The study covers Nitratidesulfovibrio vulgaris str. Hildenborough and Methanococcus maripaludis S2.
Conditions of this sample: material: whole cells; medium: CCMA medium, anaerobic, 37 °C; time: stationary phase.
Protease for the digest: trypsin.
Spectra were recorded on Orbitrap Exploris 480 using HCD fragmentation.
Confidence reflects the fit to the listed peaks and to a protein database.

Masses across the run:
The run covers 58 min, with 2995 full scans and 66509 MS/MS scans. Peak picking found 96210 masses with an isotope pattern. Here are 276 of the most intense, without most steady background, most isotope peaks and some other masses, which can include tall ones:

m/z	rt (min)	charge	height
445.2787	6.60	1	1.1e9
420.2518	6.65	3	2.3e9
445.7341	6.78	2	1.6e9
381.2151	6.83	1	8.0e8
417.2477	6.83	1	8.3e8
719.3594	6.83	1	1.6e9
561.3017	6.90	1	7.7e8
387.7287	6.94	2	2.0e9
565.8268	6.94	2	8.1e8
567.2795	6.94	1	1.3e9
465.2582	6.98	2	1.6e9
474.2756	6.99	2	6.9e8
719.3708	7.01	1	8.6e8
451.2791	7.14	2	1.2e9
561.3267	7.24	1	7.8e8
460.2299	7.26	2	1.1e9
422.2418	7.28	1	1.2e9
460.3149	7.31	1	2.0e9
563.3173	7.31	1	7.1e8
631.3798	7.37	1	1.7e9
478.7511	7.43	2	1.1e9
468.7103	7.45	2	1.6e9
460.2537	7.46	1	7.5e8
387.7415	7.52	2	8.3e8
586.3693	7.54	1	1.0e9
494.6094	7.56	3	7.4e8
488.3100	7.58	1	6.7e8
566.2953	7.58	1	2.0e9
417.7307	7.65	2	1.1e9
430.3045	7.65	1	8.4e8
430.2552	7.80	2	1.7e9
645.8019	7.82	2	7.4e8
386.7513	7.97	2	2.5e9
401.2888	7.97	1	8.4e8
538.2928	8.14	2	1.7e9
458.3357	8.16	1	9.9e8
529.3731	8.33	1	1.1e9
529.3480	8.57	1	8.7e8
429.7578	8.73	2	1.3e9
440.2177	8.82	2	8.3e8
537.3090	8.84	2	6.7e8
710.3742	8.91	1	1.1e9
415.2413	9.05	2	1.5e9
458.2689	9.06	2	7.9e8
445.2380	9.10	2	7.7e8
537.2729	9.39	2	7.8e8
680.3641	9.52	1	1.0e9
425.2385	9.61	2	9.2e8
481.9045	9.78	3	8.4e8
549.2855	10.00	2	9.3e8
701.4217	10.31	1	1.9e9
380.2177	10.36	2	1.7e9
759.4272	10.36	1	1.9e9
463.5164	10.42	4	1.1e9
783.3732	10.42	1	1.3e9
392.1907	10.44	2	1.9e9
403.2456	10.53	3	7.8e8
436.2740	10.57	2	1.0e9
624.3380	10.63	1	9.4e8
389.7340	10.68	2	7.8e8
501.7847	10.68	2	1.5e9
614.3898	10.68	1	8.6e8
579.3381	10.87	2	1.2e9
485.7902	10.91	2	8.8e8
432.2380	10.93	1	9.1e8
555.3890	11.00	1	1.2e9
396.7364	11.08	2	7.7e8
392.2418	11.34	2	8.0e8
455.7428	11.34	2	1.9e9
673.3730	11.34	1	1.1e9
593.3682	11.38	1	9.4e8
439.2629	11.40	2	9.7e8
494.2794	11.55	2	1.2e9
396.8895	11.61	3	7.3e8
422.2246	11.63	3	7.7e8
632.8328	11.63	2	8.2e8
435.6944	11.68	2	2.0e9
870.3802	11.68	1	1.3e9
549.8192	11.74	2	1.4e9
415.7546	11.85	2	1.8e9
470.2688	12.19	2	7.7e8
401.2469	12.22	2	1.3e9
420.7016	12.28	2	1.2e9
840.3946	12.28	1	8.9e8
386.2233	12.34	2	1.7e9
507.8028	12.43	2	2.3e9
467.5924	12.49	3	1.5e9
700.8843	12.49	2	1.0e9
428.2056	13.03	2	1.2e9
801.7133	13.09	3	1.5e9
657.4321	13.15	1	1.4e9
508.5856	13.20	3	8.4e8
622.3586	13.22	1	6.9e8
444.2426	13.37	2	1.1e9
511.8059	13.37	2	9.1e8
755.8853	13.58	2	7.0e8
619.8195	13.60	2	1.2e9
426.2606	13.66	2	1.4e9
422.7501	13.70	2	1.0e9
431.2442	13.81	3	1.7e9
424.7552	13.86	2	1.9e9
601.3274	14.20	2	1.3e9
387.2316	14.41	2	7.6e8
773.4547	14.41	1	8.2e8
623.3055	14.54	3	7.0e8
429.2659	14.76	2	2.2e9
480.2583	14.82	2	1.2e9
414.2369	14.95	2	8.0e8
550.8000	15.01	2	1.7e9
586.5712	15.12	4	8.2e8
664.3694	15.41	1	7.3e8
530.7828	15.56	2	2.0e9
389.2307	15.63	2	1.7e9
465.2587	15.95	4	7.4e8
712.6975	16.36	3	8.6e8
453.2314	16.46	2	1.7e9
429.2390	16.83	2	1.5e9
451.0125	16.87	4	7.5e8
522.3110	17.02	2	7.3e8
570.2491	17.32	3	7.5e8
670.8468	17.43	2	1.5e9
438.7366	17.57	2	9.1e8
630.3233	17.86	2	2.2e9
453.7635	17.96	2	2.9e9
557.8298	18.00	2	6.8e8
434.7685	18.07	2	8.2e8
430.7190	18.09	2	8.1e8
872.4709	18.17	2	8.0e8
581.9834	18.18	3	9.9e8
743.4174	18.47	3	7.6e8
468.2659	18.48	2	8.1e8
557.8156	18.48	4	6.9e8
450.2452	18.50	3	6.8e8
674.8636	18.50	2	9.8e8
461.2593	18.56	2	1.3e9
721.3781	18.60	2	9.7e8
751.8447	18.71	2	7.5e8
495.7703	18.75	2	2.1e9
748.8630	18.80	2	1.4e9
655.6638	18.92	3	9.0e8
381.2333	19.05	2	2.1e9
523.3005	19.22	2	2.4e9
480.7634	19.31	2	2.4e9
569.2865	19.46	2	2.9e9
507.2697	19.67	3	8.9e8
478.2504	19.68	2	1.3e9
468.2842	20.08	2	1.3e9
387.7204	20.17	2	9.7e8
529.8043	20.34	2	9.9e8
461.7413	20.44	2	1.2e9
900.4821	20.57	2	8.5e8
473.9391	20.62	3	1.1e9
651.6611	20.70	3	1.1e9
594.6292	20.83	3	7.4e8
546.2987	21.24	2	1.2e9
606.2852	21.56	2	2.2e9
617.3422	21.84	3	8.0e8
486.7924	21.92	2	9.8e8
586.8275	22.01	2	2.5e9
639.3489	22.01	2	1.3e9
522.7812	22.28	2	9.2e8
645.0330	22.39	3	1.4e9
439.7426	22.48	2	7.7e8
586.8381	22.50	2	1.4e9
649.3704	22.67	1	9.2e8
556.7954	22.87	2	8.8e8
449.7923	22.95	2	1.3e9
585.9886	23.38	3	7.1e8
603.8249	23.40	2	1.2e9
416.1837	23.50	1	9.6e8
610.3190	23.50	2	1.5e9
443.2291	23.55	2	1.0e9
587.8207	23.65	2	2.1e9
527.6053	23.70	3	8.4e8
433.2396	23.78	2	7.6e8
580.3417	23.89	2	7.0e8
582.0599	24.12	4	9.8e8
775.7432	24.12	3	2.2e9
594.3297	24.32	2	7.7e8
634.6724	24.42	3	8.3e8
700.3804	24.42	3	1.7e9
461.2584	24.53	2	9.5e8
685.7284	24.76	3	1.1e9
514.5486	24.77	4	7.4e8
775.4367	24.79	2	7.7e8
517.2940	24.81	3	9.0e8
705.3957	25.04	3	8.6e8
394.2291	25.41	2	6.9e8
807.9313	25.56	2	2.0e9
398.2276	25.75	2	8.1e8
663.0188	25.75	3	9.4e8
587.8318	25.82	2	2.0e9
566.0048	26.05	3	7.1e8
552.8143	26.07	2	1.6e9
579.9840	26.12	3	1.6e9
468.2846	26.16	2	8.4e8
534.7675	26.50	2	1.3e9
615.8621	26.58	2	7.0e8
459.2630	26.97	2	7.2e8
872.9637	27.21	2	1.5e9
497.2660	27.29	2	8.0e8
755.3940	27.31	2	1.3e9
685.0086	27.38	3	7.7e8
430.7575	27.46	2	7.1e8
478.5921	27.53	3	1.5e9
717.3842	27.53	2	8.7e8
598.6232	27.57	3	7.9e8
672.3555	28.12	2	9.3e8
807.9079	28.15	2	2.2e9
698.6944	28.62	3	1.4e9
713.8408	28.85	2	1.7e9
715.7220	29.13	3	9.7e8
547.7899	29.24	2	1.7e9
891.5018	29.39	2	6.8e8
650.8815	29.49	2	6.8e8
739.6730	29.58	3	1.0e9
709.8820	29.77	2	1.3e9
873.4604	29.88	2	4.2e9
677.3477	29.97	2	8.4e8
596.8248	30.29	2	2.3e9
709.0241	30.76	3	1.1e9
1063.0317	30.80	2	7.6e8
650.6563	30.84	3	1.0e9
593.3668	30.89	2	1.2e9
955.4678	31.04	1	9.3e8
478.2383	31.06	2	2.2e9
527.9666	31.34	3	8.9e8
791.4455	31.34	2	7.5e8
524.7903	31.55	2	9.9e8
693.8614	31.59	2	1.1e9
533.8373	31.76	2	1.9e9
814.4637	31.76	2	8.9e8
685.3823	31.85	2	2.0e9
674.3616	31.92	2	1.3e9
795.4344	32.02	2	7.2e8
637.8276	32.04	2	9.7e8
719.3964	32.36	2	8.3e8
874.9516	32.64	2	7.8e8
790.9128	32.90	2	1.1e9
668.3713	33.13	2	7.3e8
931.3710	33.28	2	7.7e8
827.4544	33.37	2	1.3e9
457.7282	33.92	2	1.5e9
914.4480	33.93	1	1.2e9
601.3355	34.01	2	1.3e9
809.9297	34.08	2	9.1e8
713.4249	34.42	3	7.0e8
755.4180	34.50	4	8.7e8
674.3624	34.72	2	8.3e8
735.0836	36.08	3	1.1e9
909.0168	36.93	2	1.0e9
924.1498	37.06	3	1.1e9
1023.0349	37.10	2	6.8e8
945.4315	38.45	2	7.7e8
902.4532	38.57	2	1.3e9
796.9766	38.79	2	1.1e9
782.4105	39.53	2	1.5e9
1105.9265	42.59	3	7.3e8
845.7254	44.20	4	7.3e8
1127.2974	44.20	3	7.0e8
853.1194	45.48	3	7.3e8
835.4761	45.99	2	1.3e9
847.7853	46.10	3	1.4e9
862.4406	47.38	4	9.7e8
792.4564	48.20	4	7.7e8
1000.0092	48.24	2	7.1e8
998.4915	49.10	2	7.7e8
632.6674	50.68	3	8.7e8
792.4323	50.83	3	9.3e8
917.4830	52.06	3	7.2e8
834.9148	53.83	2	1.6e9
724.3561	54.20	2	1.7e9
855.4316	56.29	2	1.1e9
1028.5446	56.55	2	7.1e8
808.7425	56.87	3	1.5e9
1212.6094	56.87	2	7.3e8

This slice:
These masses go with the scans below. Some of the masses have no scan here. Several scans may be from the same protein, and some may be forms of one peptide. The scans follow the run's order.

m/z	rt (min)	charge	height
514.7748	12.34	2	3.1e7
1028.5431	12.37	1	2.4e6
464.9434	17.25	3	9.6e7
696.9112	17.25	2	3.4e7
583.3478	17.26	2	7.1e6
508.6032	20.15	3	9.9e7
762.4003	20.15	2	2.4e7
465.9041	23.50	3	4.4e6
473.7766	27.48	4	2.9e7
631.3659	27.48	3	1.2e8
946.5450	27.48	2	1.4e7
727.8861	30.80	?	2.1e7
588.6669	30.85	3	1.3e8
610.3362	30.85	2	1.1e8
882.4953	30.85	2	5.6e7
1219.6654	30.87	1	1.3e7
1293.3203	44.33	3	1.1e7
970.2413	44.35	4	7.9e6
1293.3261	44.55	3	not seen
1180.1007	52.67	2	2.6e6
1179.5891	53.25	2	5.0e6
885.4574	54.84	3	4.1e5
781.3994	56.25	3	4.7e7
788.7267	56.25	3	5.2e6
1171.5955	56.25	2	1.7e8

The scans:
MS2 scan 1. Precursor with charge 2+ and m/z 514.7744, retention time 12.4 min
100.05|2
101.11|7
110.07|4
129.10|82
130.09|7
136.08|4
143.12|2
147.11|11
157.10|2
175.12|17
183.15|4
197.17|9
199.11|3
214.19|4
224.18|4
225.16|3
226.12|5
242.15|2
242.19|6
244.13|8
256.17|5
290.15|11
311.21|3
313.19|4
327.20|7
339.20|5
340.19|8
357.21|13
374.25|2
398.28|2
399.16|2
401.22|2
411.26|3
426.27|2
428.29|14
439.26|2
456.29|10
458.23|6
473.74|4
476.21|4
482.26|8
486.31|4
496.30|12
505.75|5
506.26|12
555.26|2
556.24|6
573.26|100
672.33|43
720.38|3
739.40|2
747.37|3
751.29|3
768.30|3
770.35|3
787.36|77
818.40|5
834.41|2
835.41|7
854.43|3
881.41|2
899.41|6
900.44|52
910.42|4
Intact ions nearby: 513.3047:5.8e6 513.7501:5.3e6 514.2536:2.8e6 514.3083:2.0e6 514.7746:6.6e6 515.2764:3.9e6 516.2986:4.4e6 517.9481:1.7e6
Best candidate: KLDVPGEDR - very high, 99%
Ions assigned:
y5: 573.26
y7: 787.36
y8: 900.44
y6: 672.33
y1: 175.12
a4: 428.29
b3: 357.21
precursor-NH3++: 506.26
y2: 290.15
b4: 456.29
b3-NH3: 340.19
a1: 101.11
y5-NH3: 556.24
b2: 242.19
b3-H2O: 339.20
b2-H2O: 224.18
a2: 214.19
y4: 476.21
b2-NH3: 225.16
b8: 854.43
int. PGED: 399.16
b4-NH3: 439.26
b7: 739.40
y5-H2O: 555.26

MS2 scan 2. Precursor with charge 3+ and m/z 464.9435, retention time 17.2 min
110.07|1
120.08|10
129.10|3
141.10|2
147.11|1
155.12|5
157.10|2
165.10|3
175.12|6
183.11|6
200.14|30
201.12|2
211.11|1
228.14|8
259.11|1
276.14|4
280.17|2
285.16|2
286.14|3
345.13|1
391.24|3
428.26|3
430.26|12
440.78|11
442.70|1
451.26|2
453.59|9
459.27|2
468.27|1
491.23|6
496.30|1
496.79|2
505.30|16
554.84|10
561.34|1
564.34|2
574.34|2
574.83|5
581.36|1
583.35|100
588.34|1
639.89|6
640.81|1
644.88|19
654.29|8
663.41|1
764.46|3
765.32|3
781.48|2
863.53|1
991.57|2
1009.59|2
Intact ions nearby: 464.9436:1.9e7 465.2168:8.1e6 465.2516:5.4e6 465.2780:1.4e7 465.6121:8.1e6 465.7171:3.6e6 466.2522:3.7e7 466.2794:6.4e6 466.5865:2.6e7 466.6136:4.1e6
Best candidate: NLGVEVTVIHRR - very high, 99%
Ions assigned:
y10++: 583.35
a2: 200.14
y8++: 505.30
y7++: 440.78
y9++: 554.84
b2: 228.14
int. VT-H2O: 183.11
y1: 175.12
y11++: 639.89
y10-NH3++: 574.83
int. GV-CO: 129.10
y6-NH3: 764.46
int. GVE: 286.14
y6++: 391.24
precursor-NH3+++: 459.27
y10-H2O++: 574.34
y4-NH3: 564.34
y8-NH3++: 496.79
y8: 1009.59
y6: 781.48
b3: 285.16
int. GV: 157.10
int. VT: 201.12
y3-NH3: 451.26
y7-NH3: 863.53
b2-NH3: 211.11
y5-NH3: 663.41
y4: 581.36
y8-H2O++: 496.30
Imm-H: 110.07

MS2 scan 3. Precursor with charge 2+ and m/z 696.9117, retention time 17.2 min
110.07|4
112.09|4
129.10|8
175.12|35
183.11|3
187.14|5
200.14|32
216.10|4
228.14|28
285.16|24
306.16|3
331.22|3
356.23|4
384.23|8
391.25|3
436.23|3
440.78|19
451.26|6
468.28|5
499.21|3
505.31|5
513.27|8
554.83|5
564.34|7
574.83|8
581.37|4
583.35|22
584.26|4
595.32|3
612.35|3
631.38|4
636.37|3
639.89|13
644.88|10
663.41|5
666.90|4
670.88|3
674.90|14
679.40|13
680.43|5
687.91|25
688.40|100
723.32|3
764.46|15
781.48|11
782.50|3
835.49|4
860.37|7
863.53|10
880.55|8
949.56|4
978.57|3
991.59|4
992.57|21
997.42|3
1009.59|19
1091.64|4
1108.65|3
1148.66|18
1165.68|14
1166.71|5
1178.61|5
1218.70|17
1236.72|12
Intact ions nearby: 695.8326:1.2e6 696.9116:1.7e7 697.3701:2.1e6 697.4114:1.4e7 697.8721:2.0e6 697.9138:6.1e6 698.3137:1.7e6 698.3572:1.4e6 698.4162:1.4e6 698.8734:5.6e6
The same neutral mass as scan 2, at another charge and at about the same time. Recurring here: that scan's y4, y6, y6++, y7++, y8, y9++, y10++ and y11++.
Best candidate: NLGVEVTVIHRR - very high, 99%
Ions assigned:
precursor-NH3++: 688.40
y1: 175.12
a2: 200.14
b2: 228.14
precursor-H2O++: 687.91
b3: 285.16
y10++: 583.35
y8-NH3: 992.57
y8: 1009.59
y7++: 440.78
y10-NH3: 1148.66
b11: 1218.70
y6-NH3: 764.46
y10: 1165.68
y11++: 639.89
y6: 781.48
y7-NH3: 863.53
y7: 880.55
y10-NH3++: 574.83
b4: 384.23
b5: 513.27
y4-NH3: 564.34
y3-NH3: 451.26
y3: 468.28
y9++: 554.83
y5-NH3: 663.41
y5: 680.43
y9-NH3: 1091.64
y8-H2O: 991.59
y11-NH3++: 631.38
Imm-R-NH3: 112.09
y4: 581.37
a4: 356.23
Imm-H: 110.07
y6++: 391.25
y2: 331.22

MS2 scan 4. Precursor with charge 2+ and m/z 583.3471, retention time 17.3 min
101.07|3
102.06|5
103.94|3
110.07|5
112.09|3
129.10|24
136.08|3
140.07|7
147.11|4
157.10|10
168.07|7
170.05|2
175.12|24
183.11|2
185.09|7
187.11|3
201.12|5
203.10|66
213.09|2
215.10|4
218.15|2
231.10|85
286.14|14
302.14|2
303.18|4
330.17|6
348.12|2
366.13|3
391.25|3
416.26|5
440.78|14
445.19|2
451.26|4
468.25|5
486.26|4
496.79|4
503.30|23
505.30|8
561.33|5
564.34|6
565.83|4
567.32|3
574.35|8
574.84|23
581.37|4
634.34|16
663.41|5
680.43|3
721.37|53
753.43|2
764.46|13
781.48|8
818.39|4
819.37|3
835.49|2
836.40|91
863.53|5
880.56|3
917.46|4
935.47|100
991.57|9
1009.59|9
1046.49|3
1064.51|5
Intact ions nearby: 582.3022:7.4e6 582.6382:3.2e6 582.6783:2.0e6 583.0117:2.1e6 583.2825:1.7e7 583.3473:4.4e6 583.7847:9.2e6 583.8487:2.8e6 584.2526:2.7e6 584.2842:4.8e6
Relative to scan 2, the neutral mass is about 227.13 Da lighter. The two peak together, so the shorter may have broken off the longer in the ion source. Recurring here: scan 2's y1, y4, y6, y6++, y7++, y8 and y8++.
Best candidate: GVEVTVIHRR - very high, 99%
Ions assigned:
a2: 129.10
y1: 175.12
precursor-NH3++: 574.84
b3: 286.14
y7++: 440.78
y6-NH3: 764.46
b2: 157.10
b9: 991.57
y8: 1009.59
precursor-H2O++: 574.35
y6: 781.48
y8++: 505.30
y4-NH3: 564.34
int. EVT: 330.17
y5-NH3: 663.41
Imm-E: 102.06
y7-NH3: 863.53
Imm-H: 110.07
b5-H2O: 468.25
y3-NH3: 451.26
b5: 486.26
y4: 581.37
y8-NH3++: 496.79
y6++: 391.25
y5: 680.43
Imm-R-NH3: 112.09
y7: 880.56
b6-H2O: 567.32
b8: 835.49

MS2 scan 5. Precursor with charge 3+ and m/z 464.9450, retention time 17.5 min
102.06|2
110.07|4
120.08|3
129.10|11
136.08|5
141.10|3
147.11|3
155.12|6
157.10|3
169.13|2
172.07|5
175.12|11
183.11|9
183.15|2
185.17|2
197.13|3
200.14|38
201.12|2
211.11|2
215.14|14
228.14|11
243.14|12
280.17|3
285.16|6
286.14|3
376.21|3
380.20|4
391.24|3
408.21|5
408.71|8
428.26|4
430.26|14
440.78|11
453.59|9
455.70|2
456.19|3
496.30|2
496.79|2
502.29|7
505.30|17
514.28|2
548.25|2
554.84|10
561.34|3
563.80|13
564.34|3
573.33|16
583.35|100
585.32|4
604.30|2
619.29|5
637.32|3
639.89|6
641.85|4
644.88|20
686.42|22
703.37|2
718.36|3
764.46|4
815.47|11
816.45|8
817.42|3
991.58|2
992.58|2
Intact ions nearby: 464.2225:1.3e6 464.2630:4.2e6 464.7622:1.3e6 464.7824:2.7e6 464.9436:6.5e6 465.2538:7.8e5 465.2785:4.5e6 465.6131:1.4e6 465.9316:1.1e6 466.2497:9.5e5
Same neutral mass as scan 3, in a different charge state and at about the same time. Recurring here: scan 3's b2, b3, y1, y6++, y7++, y9++, y10++ and y11++.
Best candidate: NLGVEVTVIHRR - very high, 99%
Ions assigned:
y10++: 583.35
a2: 200.14
y8++: 505.30
int. GV-CO: 129.10
y7++: 440.78
y1: 175.12
b2: 228.14
y9++: 554.84
int. VT-H2O: 183.11
y11++: 639.89
b3: 285.16
Imm-H: 110.07
y6-NH3: 764.46
int. GVE: 286.14
y4-NH3: 564.34
int. GV: 157.10
y6++: 391.24
y8-H2O++: 496.30
y8-NH3++: 496.79
y8-NH3: 992.58
b2-NH3: 211.11
Imm-E: 102.06
y8-H2O: 991.58
int. VT: 201.12

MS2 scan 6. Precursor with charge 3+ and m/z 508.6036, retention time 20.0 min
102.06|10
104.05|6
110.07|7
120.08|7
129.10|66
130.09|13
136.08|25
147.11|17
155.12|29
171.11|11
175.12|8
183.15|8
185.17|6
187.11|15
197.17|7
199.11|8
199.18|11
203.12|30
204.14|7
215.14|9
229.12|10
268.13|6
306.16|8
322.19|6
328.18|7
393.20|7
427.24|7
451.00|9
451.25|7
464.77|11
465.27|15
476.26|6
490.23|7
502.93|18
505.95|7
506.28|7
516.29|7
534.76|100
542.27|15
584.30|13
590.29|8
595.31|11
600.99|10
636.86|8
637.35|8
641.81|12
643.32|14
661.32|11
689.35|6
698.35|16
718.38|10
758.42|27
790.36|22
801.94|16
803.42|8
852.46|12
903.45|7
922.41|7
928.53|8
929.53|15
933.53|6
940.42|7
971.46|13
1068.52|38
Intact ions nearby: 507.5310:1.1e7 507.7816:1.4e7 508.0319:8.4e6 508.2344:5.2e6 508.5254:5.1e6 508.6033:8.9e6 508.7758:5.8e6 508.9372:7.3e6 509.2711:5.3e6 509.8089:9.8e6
Best candidate: KLDVPGEDRFYGK - very high, 99%
Ions assigned:
y9++: 534.76
y1-H2O: 129.10
y9: 1068.52
Imm-Y: 136.08
precursor-NH3+++: 502.93
y1: 147.11
y12++: 698.35
y2-NH3: 187.11
y8: 971.46
y10++: 584.30
y1-NH3: 130.09
y11++: 641.81
Imm-E: 102.06
Imm-F: 120.08
y2: 204.14
y6++: 393.20
b12++: 689.35
Probable co-eluting peptide: RGNVDTIELTPIKNEATR [z=4] - y1 175.12, b3 328.18, b4 427.24, b5 542.27, y5 590.29, b6 643.32, y6 718.38

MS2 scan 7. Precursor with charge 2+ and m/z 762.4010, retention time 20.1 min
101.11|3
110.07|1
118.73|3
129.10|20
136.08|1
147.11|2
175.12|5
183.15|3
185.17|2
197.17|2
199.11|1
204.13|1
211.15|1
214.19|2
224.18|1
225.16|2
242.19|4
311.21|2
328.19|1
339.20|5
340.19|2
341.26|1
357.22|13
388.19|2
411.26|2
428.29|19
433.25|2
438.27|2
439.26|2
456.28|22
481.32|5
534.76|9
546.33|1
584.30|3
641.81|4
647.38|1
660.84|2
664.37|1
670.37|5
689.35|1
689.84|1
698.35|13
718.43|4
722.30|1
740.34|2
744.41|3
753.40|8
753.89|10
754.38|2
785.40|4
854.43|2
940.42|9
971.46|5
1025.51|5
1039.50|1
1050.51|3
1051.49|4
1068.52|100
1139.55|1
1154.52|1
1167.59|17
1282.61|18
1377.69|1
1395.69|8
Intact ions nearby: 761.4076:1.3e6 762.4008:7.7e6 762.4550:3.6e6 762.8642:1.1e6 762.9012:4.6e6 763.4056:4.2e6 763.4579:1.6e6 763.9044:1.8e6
Same neutral mass as scan 6, in a different charge state and at about the same time. Recurring here: scan 6's y1, y2, y8, y9, y9++, y10++, y11++ and y12++.
Best candidate: KLDVPGEDRFYGK - very high, 99%
Ions assigned:
y9: 1068.52
b4: 456.28
y1-H2O: 129.10
a4: 428.29
y11: 1282.61
y10: 1167.59
y12++: 698.35
b3: 357.22
precursor-NH3++: 753.89
y9++: 534.76
y12: 1395.69
precursor-H2O++: 753.40
y8: 971.46
y5: 670.37
b3-H2O: 339.20
y6: 785.40
y11++: 641.81
b2: 242.19
y9-NH3: 1051.49
y10++: 584.30
y9-H2O: 1050.51
a1: 101.11
b11++: 660.84
b3-NH3: 340.19
y1: 147.11
b8: 854.43
b4-NH3: 439.26
a2: 214.19
b2-NH3: 225.16
Imm-Y: 136.08
y2: 204.13
y12-NH3++: 689.84
b12: 1377.69
b2-H2O: 224.18
b12++: 689.35
int. LDV: 328.19

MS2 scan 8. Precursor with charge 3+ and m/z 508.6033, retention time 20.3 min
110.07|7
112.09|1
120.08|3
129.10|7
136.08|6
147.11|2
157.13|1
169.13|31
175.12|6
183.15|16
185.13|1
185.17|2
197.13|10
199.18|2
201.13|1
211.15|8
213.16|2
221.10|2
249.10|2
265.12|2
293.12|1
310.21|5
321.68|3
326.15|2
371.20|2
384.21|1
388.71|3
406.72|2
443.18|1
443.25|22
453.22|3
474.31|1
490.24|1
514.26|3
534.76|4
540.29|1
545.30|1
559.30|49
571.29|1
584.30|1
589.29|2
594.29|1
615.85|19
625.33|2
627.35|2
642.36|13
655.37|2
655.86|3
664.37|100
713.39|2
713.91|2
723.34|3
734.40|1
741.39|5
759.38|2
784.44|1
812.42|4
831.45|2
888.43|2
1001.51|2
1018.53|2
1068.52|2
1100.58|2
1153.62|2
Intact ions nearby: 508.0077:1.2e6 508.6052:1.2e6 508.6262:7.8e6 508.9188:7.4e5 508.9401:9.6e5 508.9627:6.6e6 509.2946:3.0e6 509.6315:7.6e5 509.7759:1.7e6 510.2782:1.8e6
Best candidate: not identified
Seems to contain ions of: ERDLLNAAPNNLGK [z=3] - y1 147.11, b4 514.26, y5 545.30, y6 642.36, y7 713.39, b6 741.39, y8 784.44, b7 812.42

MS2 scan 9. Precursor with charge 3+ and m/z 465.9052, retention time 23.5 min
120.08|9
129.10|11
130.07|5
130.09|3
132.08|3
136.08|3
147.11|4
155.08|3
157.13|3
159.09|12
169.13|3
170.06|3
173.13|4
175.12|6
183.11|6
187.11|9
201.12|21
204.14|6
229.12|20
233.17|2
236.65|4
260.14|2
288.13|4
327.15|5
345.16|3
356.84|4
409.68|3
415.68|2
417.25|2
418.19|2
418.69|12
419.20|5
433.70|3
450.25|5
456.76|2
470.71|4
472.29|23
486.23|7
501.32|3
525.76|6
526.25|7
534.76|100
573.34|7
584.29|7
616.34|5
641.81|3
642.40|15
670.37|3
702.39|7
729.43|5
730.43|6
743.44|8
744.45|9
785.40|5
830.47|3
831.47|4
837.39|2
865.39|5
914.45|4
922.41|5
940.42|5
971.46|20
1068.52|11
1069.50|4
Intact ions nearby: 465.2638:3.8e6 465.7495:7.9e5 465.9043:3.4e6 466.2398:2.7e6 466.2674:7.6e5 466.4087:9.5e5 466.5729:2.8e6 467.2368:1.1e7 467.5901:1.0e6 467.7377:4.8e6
Against scan 7, the neutral mass is about 128.09 Da lighter. Shared peaks include that scan's y2, y5, y6, y8, y9, y9++, y10++ and y11++. Shifted by that mass: that scan's b3 to 229.12 (b2 here).
Best candidate: LDVPGEDRFYGK - very high, 99%
Ions assigned:
y9++: 534.76
a2: 201.12
y8: 971.46
b2: 229.12
y9: 1068.52
y1-H2O: 129.10
Imm-F: 120.08
y2-NH3: 187.11
y10++: 584.29
y9-NH3++: 526.25
y8++: 486.23
y9-H2O++: 525.76
y2: 204.14
y6: 785.40
y9+++: 356.84
y1: 147.11
y7: 914.45
y5: 670.37
Imm-Y: 136.08
int. PG: 155.08
y1-NH3: 130.09
y11++: 641.81

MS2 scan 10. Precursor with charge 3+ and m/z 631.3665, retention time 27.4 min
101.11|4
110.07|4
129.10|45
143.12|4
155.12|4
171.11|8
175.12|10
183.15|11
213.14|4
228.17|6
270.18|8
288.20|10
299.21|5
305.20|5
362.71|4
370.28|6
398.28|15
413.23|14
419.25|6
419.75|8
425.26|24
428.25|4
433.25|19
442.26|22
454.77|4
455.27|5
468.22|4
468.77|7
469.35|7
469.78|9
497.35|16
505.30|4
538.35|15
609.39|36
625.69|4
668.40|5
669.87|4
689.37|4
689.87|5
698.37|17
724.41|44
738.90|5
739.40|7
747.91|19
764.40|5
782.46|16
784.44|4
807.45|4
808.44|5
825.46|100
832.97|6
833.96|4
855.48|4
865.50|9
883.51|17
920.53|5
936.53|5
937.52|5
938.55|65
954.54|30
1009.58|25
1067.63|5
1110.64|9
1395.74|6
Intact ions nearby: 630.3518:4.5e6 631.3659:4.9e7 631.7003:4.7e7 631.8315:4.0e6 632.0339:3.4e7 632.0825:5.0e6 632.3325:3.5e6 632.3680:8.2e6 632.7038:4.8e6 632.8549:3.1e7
Best candidate: KVAVVGGGNTALTDALHLR - very high, 99%
Ions assigned:
y7: 825.46
y8: 938.55
y6: 724.41
y5: 609.39
b11: 954.54
y9: 1009.58
y3: 425.26
b10++: 442.26
b10-H2O++: 433.25
y15++: 747.91
b10: 883.51
y14++: 698.37
b9: 782.46
b5: 497.35
b4: 398.28
y4: 538.35
y7++: 413.23
y2: 288.20
y1: 175.12
b10-H2O: 865.50
y10: 1110.64
y8++: 469.78
int. VA: 171.11
int. VAV: 270.18
y15-H2O++ 13C: 739.40
a5: 469.35
b11-H2O++: 468.77
a4: 370.28
b2: 228.17
y14: 1395.74
b12: 1067.63
b11-NH3: 937.52
y14-H2O++ 13C: 689.87
b3: 299.21
y5++: 305.20
y8-H2O: 920.53
y15-H2O++: 738.90
y7-NH3: 808.44
b11-H2O: 936.53
y6++: 362.71
int. VA-CO: 143.12
y14-H2O++: 689.37
y13++: 669.87
y3++: 213.14
y9++: 505.30
Imm-H: 110.07
y7-H2O: 807.45
precursor-NH3+++: 625.69
a1: 101.11

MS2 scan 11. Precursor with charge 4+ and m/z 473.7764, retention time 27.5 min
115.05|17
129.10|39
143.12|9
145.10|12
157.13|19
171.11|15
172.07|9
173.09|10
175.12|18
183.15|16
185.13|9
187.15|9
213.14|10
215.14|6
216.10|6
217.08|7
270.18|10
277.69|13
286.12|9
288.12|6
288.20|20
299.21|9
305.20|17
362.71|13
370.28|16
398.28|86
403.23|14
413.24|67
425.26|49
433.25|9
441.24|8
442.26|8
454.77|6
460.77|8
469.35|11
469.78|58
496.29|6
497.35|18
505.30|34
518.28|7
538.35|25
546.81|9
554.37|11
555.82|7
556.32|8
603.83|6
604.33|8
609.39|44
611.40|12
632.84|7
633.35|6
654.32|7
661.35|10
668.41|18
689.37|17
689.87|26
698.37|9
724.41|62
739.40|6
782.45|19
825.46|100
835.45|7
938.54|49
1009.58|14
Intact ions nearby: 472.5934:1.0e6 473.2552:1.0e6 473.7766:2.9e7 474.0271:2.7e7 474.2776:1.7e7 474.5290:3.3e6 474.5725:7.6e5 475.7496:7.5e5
Same neutral mass as scan 10, at another charge and at about the same time. The peaks in common include scan 10's y6++, y7, y7++, y8, y8++, y9, y9++ and y14++.
Best candidate: KVAVVGGGNTALTDALHLR - very high, 99%
Ions assigned:
y7: 825.46
b4: 398.28
y7++: 413.24
y6: 724.41
y8++: 469.78
y3: 425.26
y8: 938.54
y5: 609.39
y9++: 505.30
y14-NH3++: 689.87
y4: 538.35
y2: 288.20
b9: 782.45
int. AL-CO: 157.13
b8: 668.41
y1: 175.12
b5: 497.35
y5++: 305.20
int. GG: 115.05
y14-H2O++: 689.37
a4: 370.28
int. VA: 171.11
y9: 1009.58
b6++: 277.69
y6++: 362.71
int. TA-CO: 145.10
b6: 554.37
a5: 469.35
y3++: 213.14
y13-NH3++: 661.35
int. VAV: 270.18
int. TA: 173.09
int. VA-CO: 143.12
b3: 299.21
int. LT-CO: 187.15
int. GGGN: 286.12
b10-H2O++: 433.25
int. AL: 185.13
int. GN: 172.07
y14++: 698.37
y10-H2O++: 546.81
b10++: 442.26
y10++ 13C: 556.32
y8-H2O++: 460.77
y11-NH3++: 604.33
y12-NH3++: 632.84
int. TD: 217.08
y10++: 555.82
b14-H2O++: 633.35
y11-H2O++: 603.83
int. LT: 215.14
int. TDA: 288.12
y9-H2O++: 496.29
int. NT: 216.10
y15-NH3++: 739.40

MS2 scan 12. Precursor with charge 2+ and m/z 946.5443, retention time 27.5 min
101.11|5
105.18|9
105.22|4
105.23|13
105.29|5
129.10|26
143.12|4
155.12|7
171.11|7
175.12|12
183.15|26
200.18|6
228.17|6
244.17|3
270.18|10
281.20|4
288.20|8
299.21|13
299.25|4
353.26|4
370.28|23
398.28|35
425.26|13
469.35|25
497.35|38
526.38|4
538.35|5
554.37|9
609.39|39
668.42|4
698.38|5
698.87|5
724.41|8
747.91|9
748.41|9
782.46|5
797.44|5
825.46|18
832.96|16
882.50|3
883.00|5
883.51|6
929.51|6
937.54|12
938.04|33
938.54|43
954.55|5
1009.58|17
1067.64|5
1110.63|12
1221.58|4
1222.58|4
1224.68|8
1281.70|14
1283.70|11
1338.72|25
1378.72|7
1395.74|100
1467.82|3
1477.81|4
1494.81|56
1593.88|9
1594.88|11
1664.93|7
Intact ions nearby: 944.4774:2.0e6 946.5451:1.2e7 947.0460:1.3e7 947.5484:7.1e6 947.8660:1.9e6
The same neutral mass as scan 11, in a different charge state and at about the same time. The peaks in common include scan 11's y3, y4, y5, y6, y7, y8, y9 and y14++.
Best candidate: KVAVVGGGNTALTDALHLR - very high, 99%
Ions assigned:
y14: 1395.74
y15: 1494.81
y8: 938.54
y5: 609.39
b5: 497.35
b4: 398.28
precursor-NH3++: 938.04
y13: 1338.72
a5: 469.35
a4: 370.28
y7: 825.46
y9: 1009.58
y17++: 832.96
y12: 1281.70
b3: 299.21
y3: 425.26
y1: 175.12
y10: 1110.63
precursor-H2O++: 937.54
b14: 1283.70
y16 13C: 1594.88
int. VAV: 270.18
y16: 1593.88
y15++ 13C: 748.41
b6: 554.37
y15++: 747.91
y11: 1224.68
y6: 724.41
y2: 288.20
y17: 1664.93
y14-NH3: 1378.72
int. VA: 171.11
b10: 883.51
a2: 200.18
b2: 228.17
y18++ 13C: 883.00
b9: 782.46
b11: 954.55
y4: 538.35
y16++: 797.44
a1: 101.11
b12: 1067.64
y14++ 13C: 698.87
y14++: 698.38
int. VA-CO: 143.12
b3-H2O: 281.20
a6: 526.38
b8: 668.42
y18++: 882.50
b16: 1467.82

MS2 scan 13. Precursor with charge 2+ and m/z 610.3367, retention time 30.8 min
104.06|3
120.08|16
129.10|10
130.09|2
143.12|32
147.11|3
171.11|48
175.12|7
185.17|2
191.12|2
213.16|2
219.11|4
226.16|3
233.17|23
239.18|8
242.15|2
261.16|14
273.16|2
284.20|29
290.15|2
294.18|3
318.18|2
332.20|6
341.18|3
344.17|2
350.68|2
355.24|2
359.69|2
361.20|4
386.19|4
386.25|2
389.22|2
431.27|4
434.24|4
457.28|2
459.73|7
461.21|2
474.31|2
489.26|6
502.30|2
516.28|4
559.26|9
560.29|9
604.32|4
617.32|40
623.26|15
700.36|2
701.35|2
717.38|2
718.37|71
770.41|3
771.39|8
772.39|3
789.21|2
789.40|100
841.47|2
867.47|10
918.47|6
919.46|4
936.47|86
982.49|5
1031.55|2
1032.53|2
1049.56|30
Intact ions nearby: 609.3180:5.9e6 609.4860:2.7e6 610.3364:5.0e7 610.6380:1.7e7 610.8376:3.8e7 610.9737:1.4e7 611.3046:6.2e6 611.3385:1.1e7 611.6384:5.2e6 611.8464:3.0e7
Best candidate: AVLFATGAQWR - very high, 99%
Ions assigned:
y7: 789.40
y8: 936.47
y6: 718.37
b2: 171.11
y5: 617.32
a2: 143.12
y9: 1049.56
b3: 284.20
int. LF-CO: 233.17
Imm-F: 120.08
int. LF: 261.16
y4: 560.29
y7-H2O: 771.39
y1: 175.12
y8-H2O++: 459.73
int. LFA: 332.20
y3: 489.26
y2: 361.20
int. FA: 219.11
b4: 431.27
y9-H2O++: 516.28
y9-H2O: 1031.55
y2-NH3: 344.17
y6-H2O++: 350.68
a5: 474.31
b5: 502.30
y6-H2O: 700.36
y9-NH3: 1032.53
int. FA-CO: 191.12
y6++: 359.69
int. VL: 213.16
int. VL-CO: 185.17

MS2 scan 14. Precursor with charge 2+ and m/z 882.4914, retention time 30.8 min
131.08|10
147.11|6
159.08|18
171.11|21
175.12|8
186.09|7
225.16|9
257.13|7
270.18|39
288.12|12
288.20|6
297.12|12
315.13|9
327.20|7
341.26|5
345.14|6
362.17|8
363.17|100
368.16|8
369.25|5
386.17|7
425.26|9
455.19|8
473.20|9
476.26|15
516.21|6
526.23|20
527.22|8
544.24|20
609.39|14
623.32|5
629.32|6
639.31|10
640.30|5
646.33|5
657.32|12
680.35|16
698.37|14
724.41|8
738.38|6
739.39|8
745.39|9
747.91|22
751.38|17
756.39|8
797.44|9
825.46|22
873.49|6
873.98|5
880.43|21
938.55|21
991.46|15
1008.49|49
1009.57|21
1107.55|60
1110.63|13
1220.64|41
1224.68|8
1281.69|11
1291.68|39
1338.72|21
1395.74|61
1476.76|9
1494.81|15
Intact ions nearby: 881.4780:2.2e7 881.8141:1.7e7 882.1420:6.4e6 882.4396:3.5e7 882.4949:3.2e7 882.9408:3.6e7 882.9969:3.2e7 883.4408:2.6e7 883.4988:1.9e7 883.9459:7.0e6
Against scan 12, this peptide measures about 128.11 Da lighter. Shared peaks include that scan's y11, y12, y13, y14, y14++, y15, y15++ and y16++. Moved by the same mass: that scan's b5 to 369.25 (b4 here).
Best candidate: VAVVGGGNTALTDALHLR - high, 90%
Ions assigned:
y14: 1395.74
b3: 270.18
y15++: 747.91
y7: 825.46
y13: 1338.72
b2: 171.11
y8: 938.55
y15: 1494.81
y5: 609.39
y14++: 698.37
y10: 1110.63
int. TDA: 288.12
y12: 1281.69
y16++: 797.44
y3: 425.26
y6: 724.41
y15-NH3++: 739.39
y11: 1224.68
y1: 175.12
int. AVVG: 327.20
y2: 288.20
precursor-H2O++: 873.49
b9-NH3: 738.38
precursor-NH3++: 873.98
b4: 369.25

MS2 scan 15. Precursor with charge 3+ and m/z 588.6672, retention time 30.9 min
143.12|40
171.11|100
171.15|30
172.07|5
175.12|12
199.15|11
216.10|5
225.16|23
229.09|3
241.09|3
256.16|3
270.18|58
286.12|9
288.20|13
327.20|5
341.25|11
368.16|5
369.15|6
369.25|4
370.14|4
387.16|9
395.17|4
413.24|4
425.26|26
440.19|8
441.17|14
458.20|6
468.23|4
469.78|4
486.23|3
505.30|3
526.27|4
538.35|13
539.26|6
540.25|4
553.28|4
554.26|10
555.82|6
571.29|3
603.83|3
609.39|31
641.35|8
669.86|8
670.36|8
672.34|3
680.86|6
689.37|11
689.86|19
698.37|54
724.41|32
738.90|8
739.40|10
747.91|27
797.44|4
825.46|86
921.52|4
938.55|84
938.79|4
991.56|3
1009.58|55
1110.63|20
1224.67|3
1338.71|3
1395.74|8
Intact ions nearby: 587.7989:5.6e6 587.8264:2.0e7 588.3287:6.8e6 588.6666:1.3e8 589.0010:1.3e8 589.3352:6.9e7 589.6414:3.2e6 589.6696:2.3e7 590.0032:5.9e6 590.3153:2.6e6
The same neutral mass as scan 14, at another charge and at about the same time. Recurring here: scan 14's y8, y10, y11, y13, y14, y14++, y15++ and y16++.
Best candidate: VAVVGGGNTALTDALHLR - very high, 99%
Ions assigned:
b2: 171.11
y7: 825.46
y8: 938.55
b3: 270.18
y9: 1009.58
y14++: 698.37
a2: 143.12
y6: 724.41
y5: 609.39
int. VV-CO: 171.15
y15++: 747.91
y3: 425.26
y10: 1110.63
y14-NH3++: 689.86
y4: 538.35
y2: 288.20
y1: 175.12
a4: 341.25
y14-H2O++: 689.37
int. VV: 199.15
y15-NH3++: 739.40
int. GGGN: 286.12
b16++: 738.90
y14: 1395.74
y13++ 13C: 670.36
y12++: 641.35
y13++: 669.86
y10++: 555.82
int. AVVG: 327.20
int. GN: 172.07
int. NT: 216.10
y7++: 413.24
b11-H2O: 921.52
y16++: 797.44
b4: 369.25
y8++: 469.78
int. VVG: 256.16
y13: 1338.71
y9-H2O: 991.56
y9++: 505.30
y11-H2O++: 603.83
int. GGN: 229.09
y11: 1224.67

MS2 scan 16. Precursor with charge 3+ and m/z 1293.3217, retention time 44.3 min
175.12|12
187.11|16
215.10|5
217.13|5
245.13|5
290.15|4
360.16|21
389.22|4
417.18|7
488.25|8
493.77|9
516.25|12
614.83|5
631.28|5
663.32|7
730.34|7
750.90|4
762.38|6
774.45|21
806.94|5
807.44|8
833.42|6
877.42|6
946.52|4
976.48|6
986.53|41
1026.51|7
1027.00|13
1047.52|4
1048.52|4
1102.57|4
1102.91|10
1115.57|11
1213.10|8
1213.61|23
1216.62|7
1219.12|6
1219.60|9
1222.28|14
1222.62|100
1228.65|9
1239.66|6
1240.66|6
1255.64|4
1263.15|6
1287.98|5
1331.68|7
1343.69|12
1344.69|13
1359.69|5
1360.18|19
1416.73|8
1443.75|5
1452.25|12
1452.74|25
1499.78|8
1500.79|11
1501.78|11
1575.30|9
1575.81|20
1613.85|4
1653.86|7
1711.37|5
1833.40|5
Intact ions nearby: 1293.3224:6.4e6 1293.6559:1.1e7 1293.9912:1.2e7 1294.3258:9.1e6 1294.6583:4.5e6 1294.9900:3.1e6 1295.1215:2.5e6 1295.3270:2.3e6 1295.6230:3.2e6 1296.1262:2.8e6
Best candidate: DVPFDGVFVAIGHVPNSEQAADLGVDLEPDGSIKVDR - very high, 99%
Ions assigned:
y9: 986.53
y23++ 13C: 1213.61
int. PFD: 360.16
y7: 774.45
a2: 187.11
y12 13C: 1344.69
int. PFDGV: 516.25
y12: 1343.69
y1: 175.12
y14 13C2: 1501.78
y14 13C: 1500.79
y10: 1115.57
y11: 1228.65
y9++: 493.77
y14: 1499.78
y15++ 13C: 807.44
y23++: 1213.10
int. PFDG: 417.18
b7: 730.34
int. PFDGVF: 663.32
b8: 877.42
b9: 976.48
y15++: 806.94
b6: 631.28
b2: 215.10
y26++: 1359.69
y11++: 614.83
b10 13C: 1048.52
y3: 389.22
b10: 1047.52
y2: 290.15

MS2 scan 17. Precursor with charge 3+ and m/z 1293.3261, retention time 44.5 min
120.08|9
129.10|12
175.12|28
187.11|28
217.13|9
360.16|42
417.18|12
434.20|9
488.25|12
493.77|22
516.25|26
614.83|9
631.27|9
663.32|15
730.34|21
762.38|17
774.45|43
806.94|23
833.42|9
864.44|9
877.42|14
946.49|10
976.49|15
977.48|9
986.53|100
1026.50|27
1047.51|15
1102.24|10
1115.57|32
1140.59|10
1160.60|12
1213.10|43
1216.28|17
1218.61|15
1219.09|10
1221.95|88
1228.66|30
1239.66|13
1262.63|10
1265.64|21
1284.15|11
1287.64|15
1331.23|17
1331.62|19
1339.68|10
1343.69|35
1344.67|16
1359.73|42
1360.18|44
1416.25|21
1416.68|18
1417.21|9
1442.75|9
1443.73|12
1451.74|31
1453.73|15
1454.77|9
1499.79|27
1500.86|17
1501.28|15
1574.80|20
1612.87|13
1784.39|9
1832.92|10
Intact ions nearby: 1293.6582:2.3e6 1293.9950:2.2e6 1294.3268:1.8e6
Same precursor as scan 16 and at about the same time. Recurring here: that scan's y9++, y10, y11, y11++, y12, y14, y15++ and y23++.
Best candidate: DVPFDGVFVAIGHVPNSEQAADLGVDLEPDGSIKVDR - very high, 99%
Ions assigned:
y9: 986.53
y35+++: 1221.95
y23++: 1213.10
y7: 774.45
int. PFD: 360.16
y12: 1343.69
y10: 1115.57
y28++: 1451.74
y11: 1228.66
y1: 175.12
a2: 187.11
y14: 1499.79
int. PFDGV: 516.25
y15++: 806.94
y9++: 493.77
b7: 730.34
y30++: 1574.80
b14: 1453.73
b24++: 1218.61
precursor-NH3+++: 1287.64
int. PFDGVF: 663.32
b9: 976.49
y29++: 1501.28
b10: 1047.51
b8: 877.42
y15: 1612.87
int. PFDG: 417.18
b11: 1160.60
y24++: 1262.63
y11++: 614.83
b6: 631.27
Imm-F: 120.08
y16++: 864.44
y13: 1442.75

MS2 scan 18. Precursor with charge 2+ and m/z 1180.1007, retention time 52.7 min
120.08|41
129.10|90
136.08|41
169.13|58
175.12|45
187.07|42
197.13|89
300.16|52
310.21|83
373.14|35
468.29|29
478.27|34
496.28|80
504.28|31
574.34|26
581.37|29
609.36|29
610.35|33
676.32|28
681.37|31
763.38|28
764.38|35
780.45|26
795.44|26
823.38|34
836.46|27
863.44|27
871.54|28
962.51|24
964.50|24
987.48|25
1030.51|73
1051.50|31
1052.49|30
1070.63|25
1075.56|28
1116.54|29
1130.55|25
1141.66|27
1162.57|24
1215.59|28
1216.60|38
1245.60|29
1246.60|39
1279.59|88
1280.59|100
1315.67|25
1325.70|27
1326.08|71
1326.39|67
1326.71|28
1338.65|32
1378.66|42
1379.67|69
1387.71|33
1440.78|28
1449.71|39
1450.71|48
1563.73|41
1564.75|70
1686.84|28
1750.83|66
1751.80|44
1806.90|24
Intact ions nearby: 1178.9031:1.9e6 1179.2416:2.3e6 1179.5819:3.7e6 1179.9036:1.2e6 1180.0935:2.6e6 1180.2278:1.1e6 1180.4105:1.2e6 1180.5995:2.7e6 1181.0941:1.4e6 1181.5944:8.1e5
Best candidate: EGIPVIWNAVVEEVM[Oxidation]GDTEVR selected as M+1 - very high, 98%
Ions assigned:
y11 13C: 1280.59
y11: 1279.59
int. IPV: 310.21
b5: 496.28
y12 13C: 1379.67
b3: 300.16
y13 13C: 1450.71
y1: 175.12
b2: 187.07
y12: 1378.66
y14: 1563.73
y13: 1449.71
y11-CH4SO 13C: 1216.60
y7: 823.38
b5-H2O: 478.27
int. PVIWNA: 681.37
y4: 504.28
a6: 581.37
b6: 609.36
y11-CH4SO: 1215.59
y6: 676.32
b7: 795.44
y9-CH4SO: 987.48
b9-H2O: 962.51

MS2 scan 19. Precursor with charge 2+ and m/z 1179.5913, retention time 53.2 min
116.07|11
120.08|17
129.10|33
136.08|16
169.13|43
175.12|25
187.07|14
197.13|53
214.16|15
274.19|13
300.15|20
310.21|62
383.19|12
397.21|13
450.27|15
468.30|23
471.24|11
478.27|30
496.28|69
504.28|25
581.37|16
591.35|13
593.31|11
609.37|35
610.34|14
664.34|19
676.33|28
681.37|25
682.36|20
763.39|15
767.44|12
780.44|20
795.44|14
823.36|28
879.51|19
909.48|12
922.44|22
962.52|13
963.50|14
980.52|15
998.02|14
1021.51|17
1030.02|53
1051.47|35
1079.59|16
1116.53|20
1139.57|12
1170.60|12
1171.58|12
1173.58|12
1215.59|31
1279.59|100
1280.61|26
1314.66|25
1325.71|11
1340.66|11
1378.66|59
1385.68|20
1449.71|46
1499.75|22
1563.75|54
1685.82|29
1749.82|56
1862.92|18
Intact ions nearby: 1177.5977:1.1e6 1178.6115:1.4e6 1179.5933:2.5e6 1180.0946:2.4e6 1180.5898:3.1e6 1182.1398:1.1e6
Best candidate: EGIPVIWNAVVEEVM[Oxidation]GDTEVR - very high, 99%
Ions assigned:
y11: 1279.59
b5: 496.28
int. IPV: 310.21
y12: 1378.66
y15: 1749.82
y14: 1563.75
int. PV: 197.13
y18++: 1030.02
y13: 1449.71
int. PV-CO: 169.13
y9: 1051.47
b6: 609.37
y11-CH4SO: 1215.59
b5-H2O: 478.27
y15-CH4SO: 1685.82
y7: 823.36
y6: 676.33
int. PVIWNA: 681.37
y1: 175.12
y12-CH4SO: 1314.66
y4: 504.28
y8: 922.44
y14-CH4SO: 1499.75
b3: 300.15
y10-CH4SO: 1116.53
y16: 1862.92
y18-NH3++: 1021.51
a6: 581.37
b10: 1079.59
b9: 980.52
int. PVIWN: 610.34
y18-CH4SO++: 998.02
b2: 187.07
b9-NH3: 963.50
b7: 795.44
y2: 274.19
b4: 397.21
b9-H2O: 962.52
b6-H2O: 591.35
b8: 909.48
precursor-H2O++: 1170.60
int. WNAV: 471.24

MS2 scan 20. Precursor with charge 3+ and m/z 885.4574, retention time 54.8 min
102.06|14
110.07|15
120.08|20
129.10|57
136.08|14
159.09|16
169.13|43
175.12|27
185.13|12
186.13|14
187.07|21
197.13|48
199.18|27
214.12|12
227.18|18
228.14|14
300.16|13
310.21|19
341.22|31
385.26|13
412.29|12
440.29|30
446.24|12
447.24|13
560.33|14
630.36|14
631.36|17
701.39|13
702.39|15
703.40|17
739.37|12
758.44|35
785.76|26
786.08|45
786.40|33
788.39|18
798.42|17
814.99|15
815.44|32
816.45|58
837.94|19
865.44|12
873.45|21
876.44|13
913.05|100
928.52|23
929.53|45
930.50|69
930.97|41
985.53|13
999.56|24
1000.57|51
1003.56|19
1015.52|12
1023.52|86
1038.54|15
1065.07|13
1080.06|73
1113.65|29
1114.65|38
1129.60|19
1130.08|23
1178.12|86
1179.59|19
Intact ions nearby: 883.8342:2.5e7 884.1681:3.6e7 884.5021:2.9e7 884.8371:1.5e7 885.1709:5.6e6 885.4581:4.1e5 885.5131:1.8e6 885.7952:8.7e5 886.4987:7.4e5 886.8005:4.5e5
Relative to scan 19, the neutral mass is about 296.18 Da heavier. The peaks in common include that scan's b2, b3 and y1. Shifted by that mass, divided by the ion's charge: that scan's y18++ to 1178.12 (y21++ here).
Best candidate: EGIPVIWNAVVEEVMGDTEVRGVR - high, 90%
Ions assigned:
y21++: 1178.12
y18++: 1023.52
y19++: 1080.06
y1: 175.12
b2: 187.07
y16++: 873.45
int. IPV: 310.21
y20++: 1129.60
y15++: 837.94
y14++: 788.39
Imm-W: 159.09
a1: 102.06
b3: 300.16

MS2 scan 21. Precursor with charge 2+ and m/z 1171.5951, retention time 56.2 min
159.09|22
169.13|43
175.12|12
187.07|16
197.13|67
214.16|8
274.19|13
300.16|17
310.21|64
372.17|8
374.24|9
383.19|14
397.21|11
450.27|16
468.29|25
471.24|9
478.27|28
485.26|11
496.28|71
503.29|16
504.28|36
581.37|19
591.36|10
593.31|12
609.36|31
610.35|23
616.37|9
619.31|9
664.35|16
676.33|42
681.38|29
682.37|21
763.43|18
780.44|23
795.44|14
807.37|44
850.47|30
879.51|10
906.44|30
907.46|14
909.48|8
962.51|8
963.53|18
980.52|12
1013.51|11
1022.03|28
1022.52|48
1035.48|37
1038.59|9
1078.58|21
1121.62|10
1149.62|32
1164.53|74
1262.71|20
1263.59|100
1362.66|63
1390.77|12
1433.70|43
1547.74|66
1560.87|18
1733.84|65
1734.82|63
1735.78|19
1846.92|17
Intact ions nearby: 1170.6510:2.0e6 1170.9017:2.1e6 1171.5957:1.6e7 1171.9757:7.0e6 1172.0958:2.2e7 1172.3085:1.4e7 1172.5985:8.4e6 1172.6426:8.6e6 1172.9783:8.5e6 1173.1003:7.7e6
Relative to scan 19, this peptide measures about 15.99 Da lighter. Shared peaks include that scan's b6, b7, b8, b9, y1, y2, y4 and y6. Shifted by that mass: that scan's y7 to 807.37, y8 to 906.44, y9 to 1035.48, y11 to 1263.59, y12 to 1362.66.
Best candidate: EGIPVIWNAVVEEVMGDTEVR - very high, 99%
Ions assigned:
y11: 1263.59
y10: 1164.53
b5: 496.28
int. PV: 197.13
y14: 1547.74
y15: 1733.84
int. IPV: 310.21
y12: 1362.66
y18++ 13C: 1022.52
y7: 807.37
y13: 1433.70
int. PV-CO: 169.13
y6: 676.33
y9: 1035.48
y4: 504.28
b6: 609.36
y8: 906.44
int. PVIWNA: 681.38
b5-H2O: 478.27
y18++: 1022.03
Imm-W: 159.09
a6: 581.37
y16: 1846.92
b3: 300.16
b2: 187.07
b7: 795.44
y2: 274.19
b9: 980.52
y1: 175.12
y18-NH3++: 1013.51
b4: 397.21
b6-H2O: 591.36
int. WNAV: 471.24
y5: 619.31
b9-H2O: 962.51
b8: 909.48
int. WNA: 372.17
Probable co-eluting peptide: VGAPIATDSLLTVSGAGTWGVGLQLADISFIENLK [z=3] - y3 374.24, y4 503.29, y5 616.37, y7 850.47, b11 1038.59, y9 1078.58, y10 1149.62, y12 1390.77, y14 1560.87

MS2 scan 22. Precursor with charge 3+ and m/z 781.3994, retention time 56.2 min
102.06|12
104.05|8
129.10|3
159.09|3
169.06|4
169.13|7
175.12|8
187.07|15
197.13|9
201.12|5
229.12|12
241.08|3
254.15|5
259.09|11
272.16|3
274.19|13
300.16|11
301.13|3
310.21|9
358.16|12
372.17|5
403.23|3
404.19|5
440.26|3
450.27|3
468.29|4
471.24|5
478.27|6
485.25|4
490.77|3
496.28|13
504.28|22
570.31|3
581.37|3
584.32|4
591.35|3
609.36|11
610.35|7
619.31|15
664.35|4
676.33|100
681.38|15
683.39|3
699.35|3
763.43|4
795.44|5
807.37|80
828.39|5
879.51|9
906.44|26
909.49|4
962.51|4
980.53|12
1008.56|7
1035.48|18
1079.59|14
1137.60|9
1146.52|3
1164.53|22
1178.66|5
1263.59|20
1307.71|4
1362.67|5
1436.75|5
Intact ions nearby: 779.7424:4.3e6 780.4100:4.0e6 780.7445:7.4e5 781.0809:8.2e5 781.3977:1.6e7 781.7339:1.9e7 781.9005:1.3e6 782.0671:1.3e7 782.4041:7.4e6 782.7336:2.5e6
The same neutral mass as scan 21, at another charge and at about the same time. Shared peaks include scan 21's y5, y6, y7, y8, y9, y10, y11 and y12.
Best candidate: EGIPVIWNAVVEEVMGDTEVR - very high, 99%
Ions assigned:
y6: 676.33
y7: 807.37
y8: 906.44
y4: 504.28
y10: 1164.53
y11: 1263.59
y9: 1035.48
b2: 187.07
y5: 619.31
int. PVIWNA: 681.38
b10: 1079.59
y2: 274.19
b5: 496.28
b9: 980.53
int. VE: 229.12
int. VEE: 358.16
a1: 102.06
int. EE: 259.09
b3: 300.16
b6: 609.36
int. PV: 197.13
int. IPV: 310.21
Imm-M: 104.05
y1: 175.12
int. PV-CO: 169.13
b5-H2O: 478.27
b11: 1178.66
int. VE-CO: 201.12
y12: 1362.67
int. WNA: 372.17
b7: 795.44
int. WNAV: 471.24
b13: 1436.75
y7++: 404.19
b9-H2O: 962.51
int. IWNA: 485.25
b12: 1307.71
b2-H2O: 169.06
b8: 909.49
a3: 272.16
y3: 403.23
int. EE-H2O: 241.08
b6-H2O: 591.35
a6: 581.37
y10-H2O: 1146.52
Imm-W: 159.09

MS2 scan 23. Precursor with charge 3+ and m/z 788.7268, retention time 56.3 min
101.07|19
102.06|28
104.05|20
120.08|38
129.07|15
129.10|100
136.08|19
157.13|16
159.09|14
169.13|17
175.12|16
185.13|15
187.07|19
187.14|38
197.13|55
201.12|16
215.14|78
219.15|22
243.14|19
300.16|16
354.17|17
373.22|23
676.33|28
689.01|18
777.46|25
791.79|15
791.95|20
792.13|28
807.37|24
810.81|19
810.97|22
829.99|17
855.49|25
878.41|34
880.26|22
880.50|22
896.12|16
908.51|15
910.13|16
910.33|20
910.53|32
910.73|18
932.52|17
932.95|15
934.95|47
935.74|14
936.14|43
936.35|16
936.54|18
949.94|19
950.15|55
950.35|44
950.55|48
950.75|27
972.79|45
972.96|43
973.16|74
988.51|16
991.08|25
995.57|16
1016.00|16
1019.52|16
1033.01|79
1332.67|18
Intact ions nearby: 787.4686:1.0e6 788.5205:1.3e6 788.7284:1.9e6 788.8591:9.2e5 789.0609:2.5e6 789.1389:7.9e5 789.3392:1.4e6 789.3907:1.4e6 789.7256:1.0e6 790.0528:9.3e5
Best candidate: EGIPVIWNAVVEEVMGDTEVR with a sodium ion in place of a proton (+21.982 Da) (unlocalised) - very low, 35%; or anything else - moderate, 65%
Ions assigned:
y18++: 1033.01
y16++: 934.95
y15++: 878.41
y6: 676.33
a1: 102.06
y7: 807.37
Imm-M: 104.05
b2: 187.07
y18+++: 689.01
y1: 175.12
b3: 300.16
Imm-W: 159.09

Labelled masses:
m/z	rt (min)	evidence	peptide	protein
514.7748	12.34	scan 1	KLDVPGEDR	AhpF family protein/thioredoxin reductase (Q72FD1)
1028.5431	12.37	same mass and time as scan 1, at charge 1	KLDVPGEDR	AhpF family protein/thioredoxin reductase (Q72FD1)
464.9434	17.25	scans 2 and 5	NLGVEVTVIHRR	AhpF family protein/thioredoxin reductase (Q72FD1)
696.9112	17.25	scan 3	NLGVEVTVIHRR	AhpF family protein/thioredoxin reductase (Q72FD1)
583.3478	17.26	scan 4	GVEVTVIHRR	AhpF family protein/thioredoxin reductase (Q72FD1)
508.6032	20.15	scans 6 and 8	KLDVPGEDRFYGK	AhpF family protein/thioredoxin reductase (Q72FD1)
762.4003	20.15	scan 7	KLDVPGEDRFYGK	AhpF family protein/thioredoxin reductase (Q72FD1)
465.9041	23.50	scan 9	LDVPGEDRFYGK	AhpF family protein/thioredoxin reductase (Q72FD1)
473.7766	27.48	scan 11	KVAVVGGGNTALTDALHLR	AhpF family protein/thioredoxin reductase (Q72FD1)
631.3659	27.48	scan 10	KVAVVGGGNTALTDALHLR	AhpF family protein/thioredoxin reductase (Q72FD1)
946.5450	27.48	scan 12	KVAVVGGGNTALTDALHLR	AhpF family protein/thioredoxin reductase (Q72FD1)
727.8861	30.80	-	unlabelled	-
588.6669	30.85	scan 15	VAVVGGGNTALTDALHLR	AhpF family protein/thioredoxin reductase (Q72FD1)
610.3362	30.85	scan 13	AVLFATGAQWR	AhpF family protein/thioredoxin reductase (Q72FD1)
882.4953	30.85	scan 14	VAVVGGGNTALTDALHLR	AhpF family protein/thioredoxin reductase (Q72FD1)
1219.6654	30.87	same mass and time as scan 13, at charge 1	AVLFATGAQWR	AhpF family protein/thioredoxin reductase (Q72FD1)
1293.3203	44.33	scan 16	DVPFDGVFVAIGHVPNSEQAADLGVDLEPDGSIKVDR	AhpF family protein/thioredoxin reductase (Q72FD1)
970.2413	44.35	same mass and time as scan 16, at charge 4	DVPFDGVFVAIGHVPNSEQAADLGVDLEPDGSIKVDR	AhpF family protein/thioredoxin reductase (Q72FD1)
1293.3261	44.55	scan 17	DVPFDGVFVAIGHVPNSEQAADLGVDLEPDGSIKVDR	AhpF family protein/thioredoxin reductase (Q72FD1)
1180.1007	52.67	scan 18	EGIPVIWNAVVEEVM[Oxidation]GDTEVR selected as M+1	AhpF family protein/thioredoxin reductase (Q72FD1)
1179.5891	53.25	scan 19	EGIPVIWNAVVEEVM[Oxidation]GDTEVR	AhpF family protein/thioredoxin reductase (Q72FD1)
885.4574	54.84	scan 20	EGIPVIWNAVVEEVMGDTEVRGVR	AhpF family protein/thioredoxin reductase (Q72FD1)
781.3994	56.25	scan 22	EGIPVIWNAVVEEVMGDTEVR	AhpF family protein/thioredoxin reductase (Q72FD1)
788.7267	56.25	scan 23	EGIPVIWNAVVEEVMGDTEVR plus a sodium ion in place of a proton (+21.982 Da), site not determined (only a guess)	AhpF family protein/thioredoxin reductase (Q72FD1), if the peptide is right
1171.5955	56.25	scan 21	EGIPVIWNAVVEEVMGDTEVR	AhpF family protein/thioredoxin reductase (Q72FD1)

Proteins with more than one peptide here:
- Scans 1, 2, 3, 4, 5, 6, 7, 9, 10, 11, 12, 13, 14, 15, 16, 17, 18, 19, 20, 21 and 22: 11 peptides of AhpF family protein/thioredoxin reductase (DVU_0283, Q72FD1, Nitratidesulfovibrio vulgaris). These scans cover residues 454-477, 494-524, 540-563 and 574-610 of its 661 residues. Scan 23 may belong here too.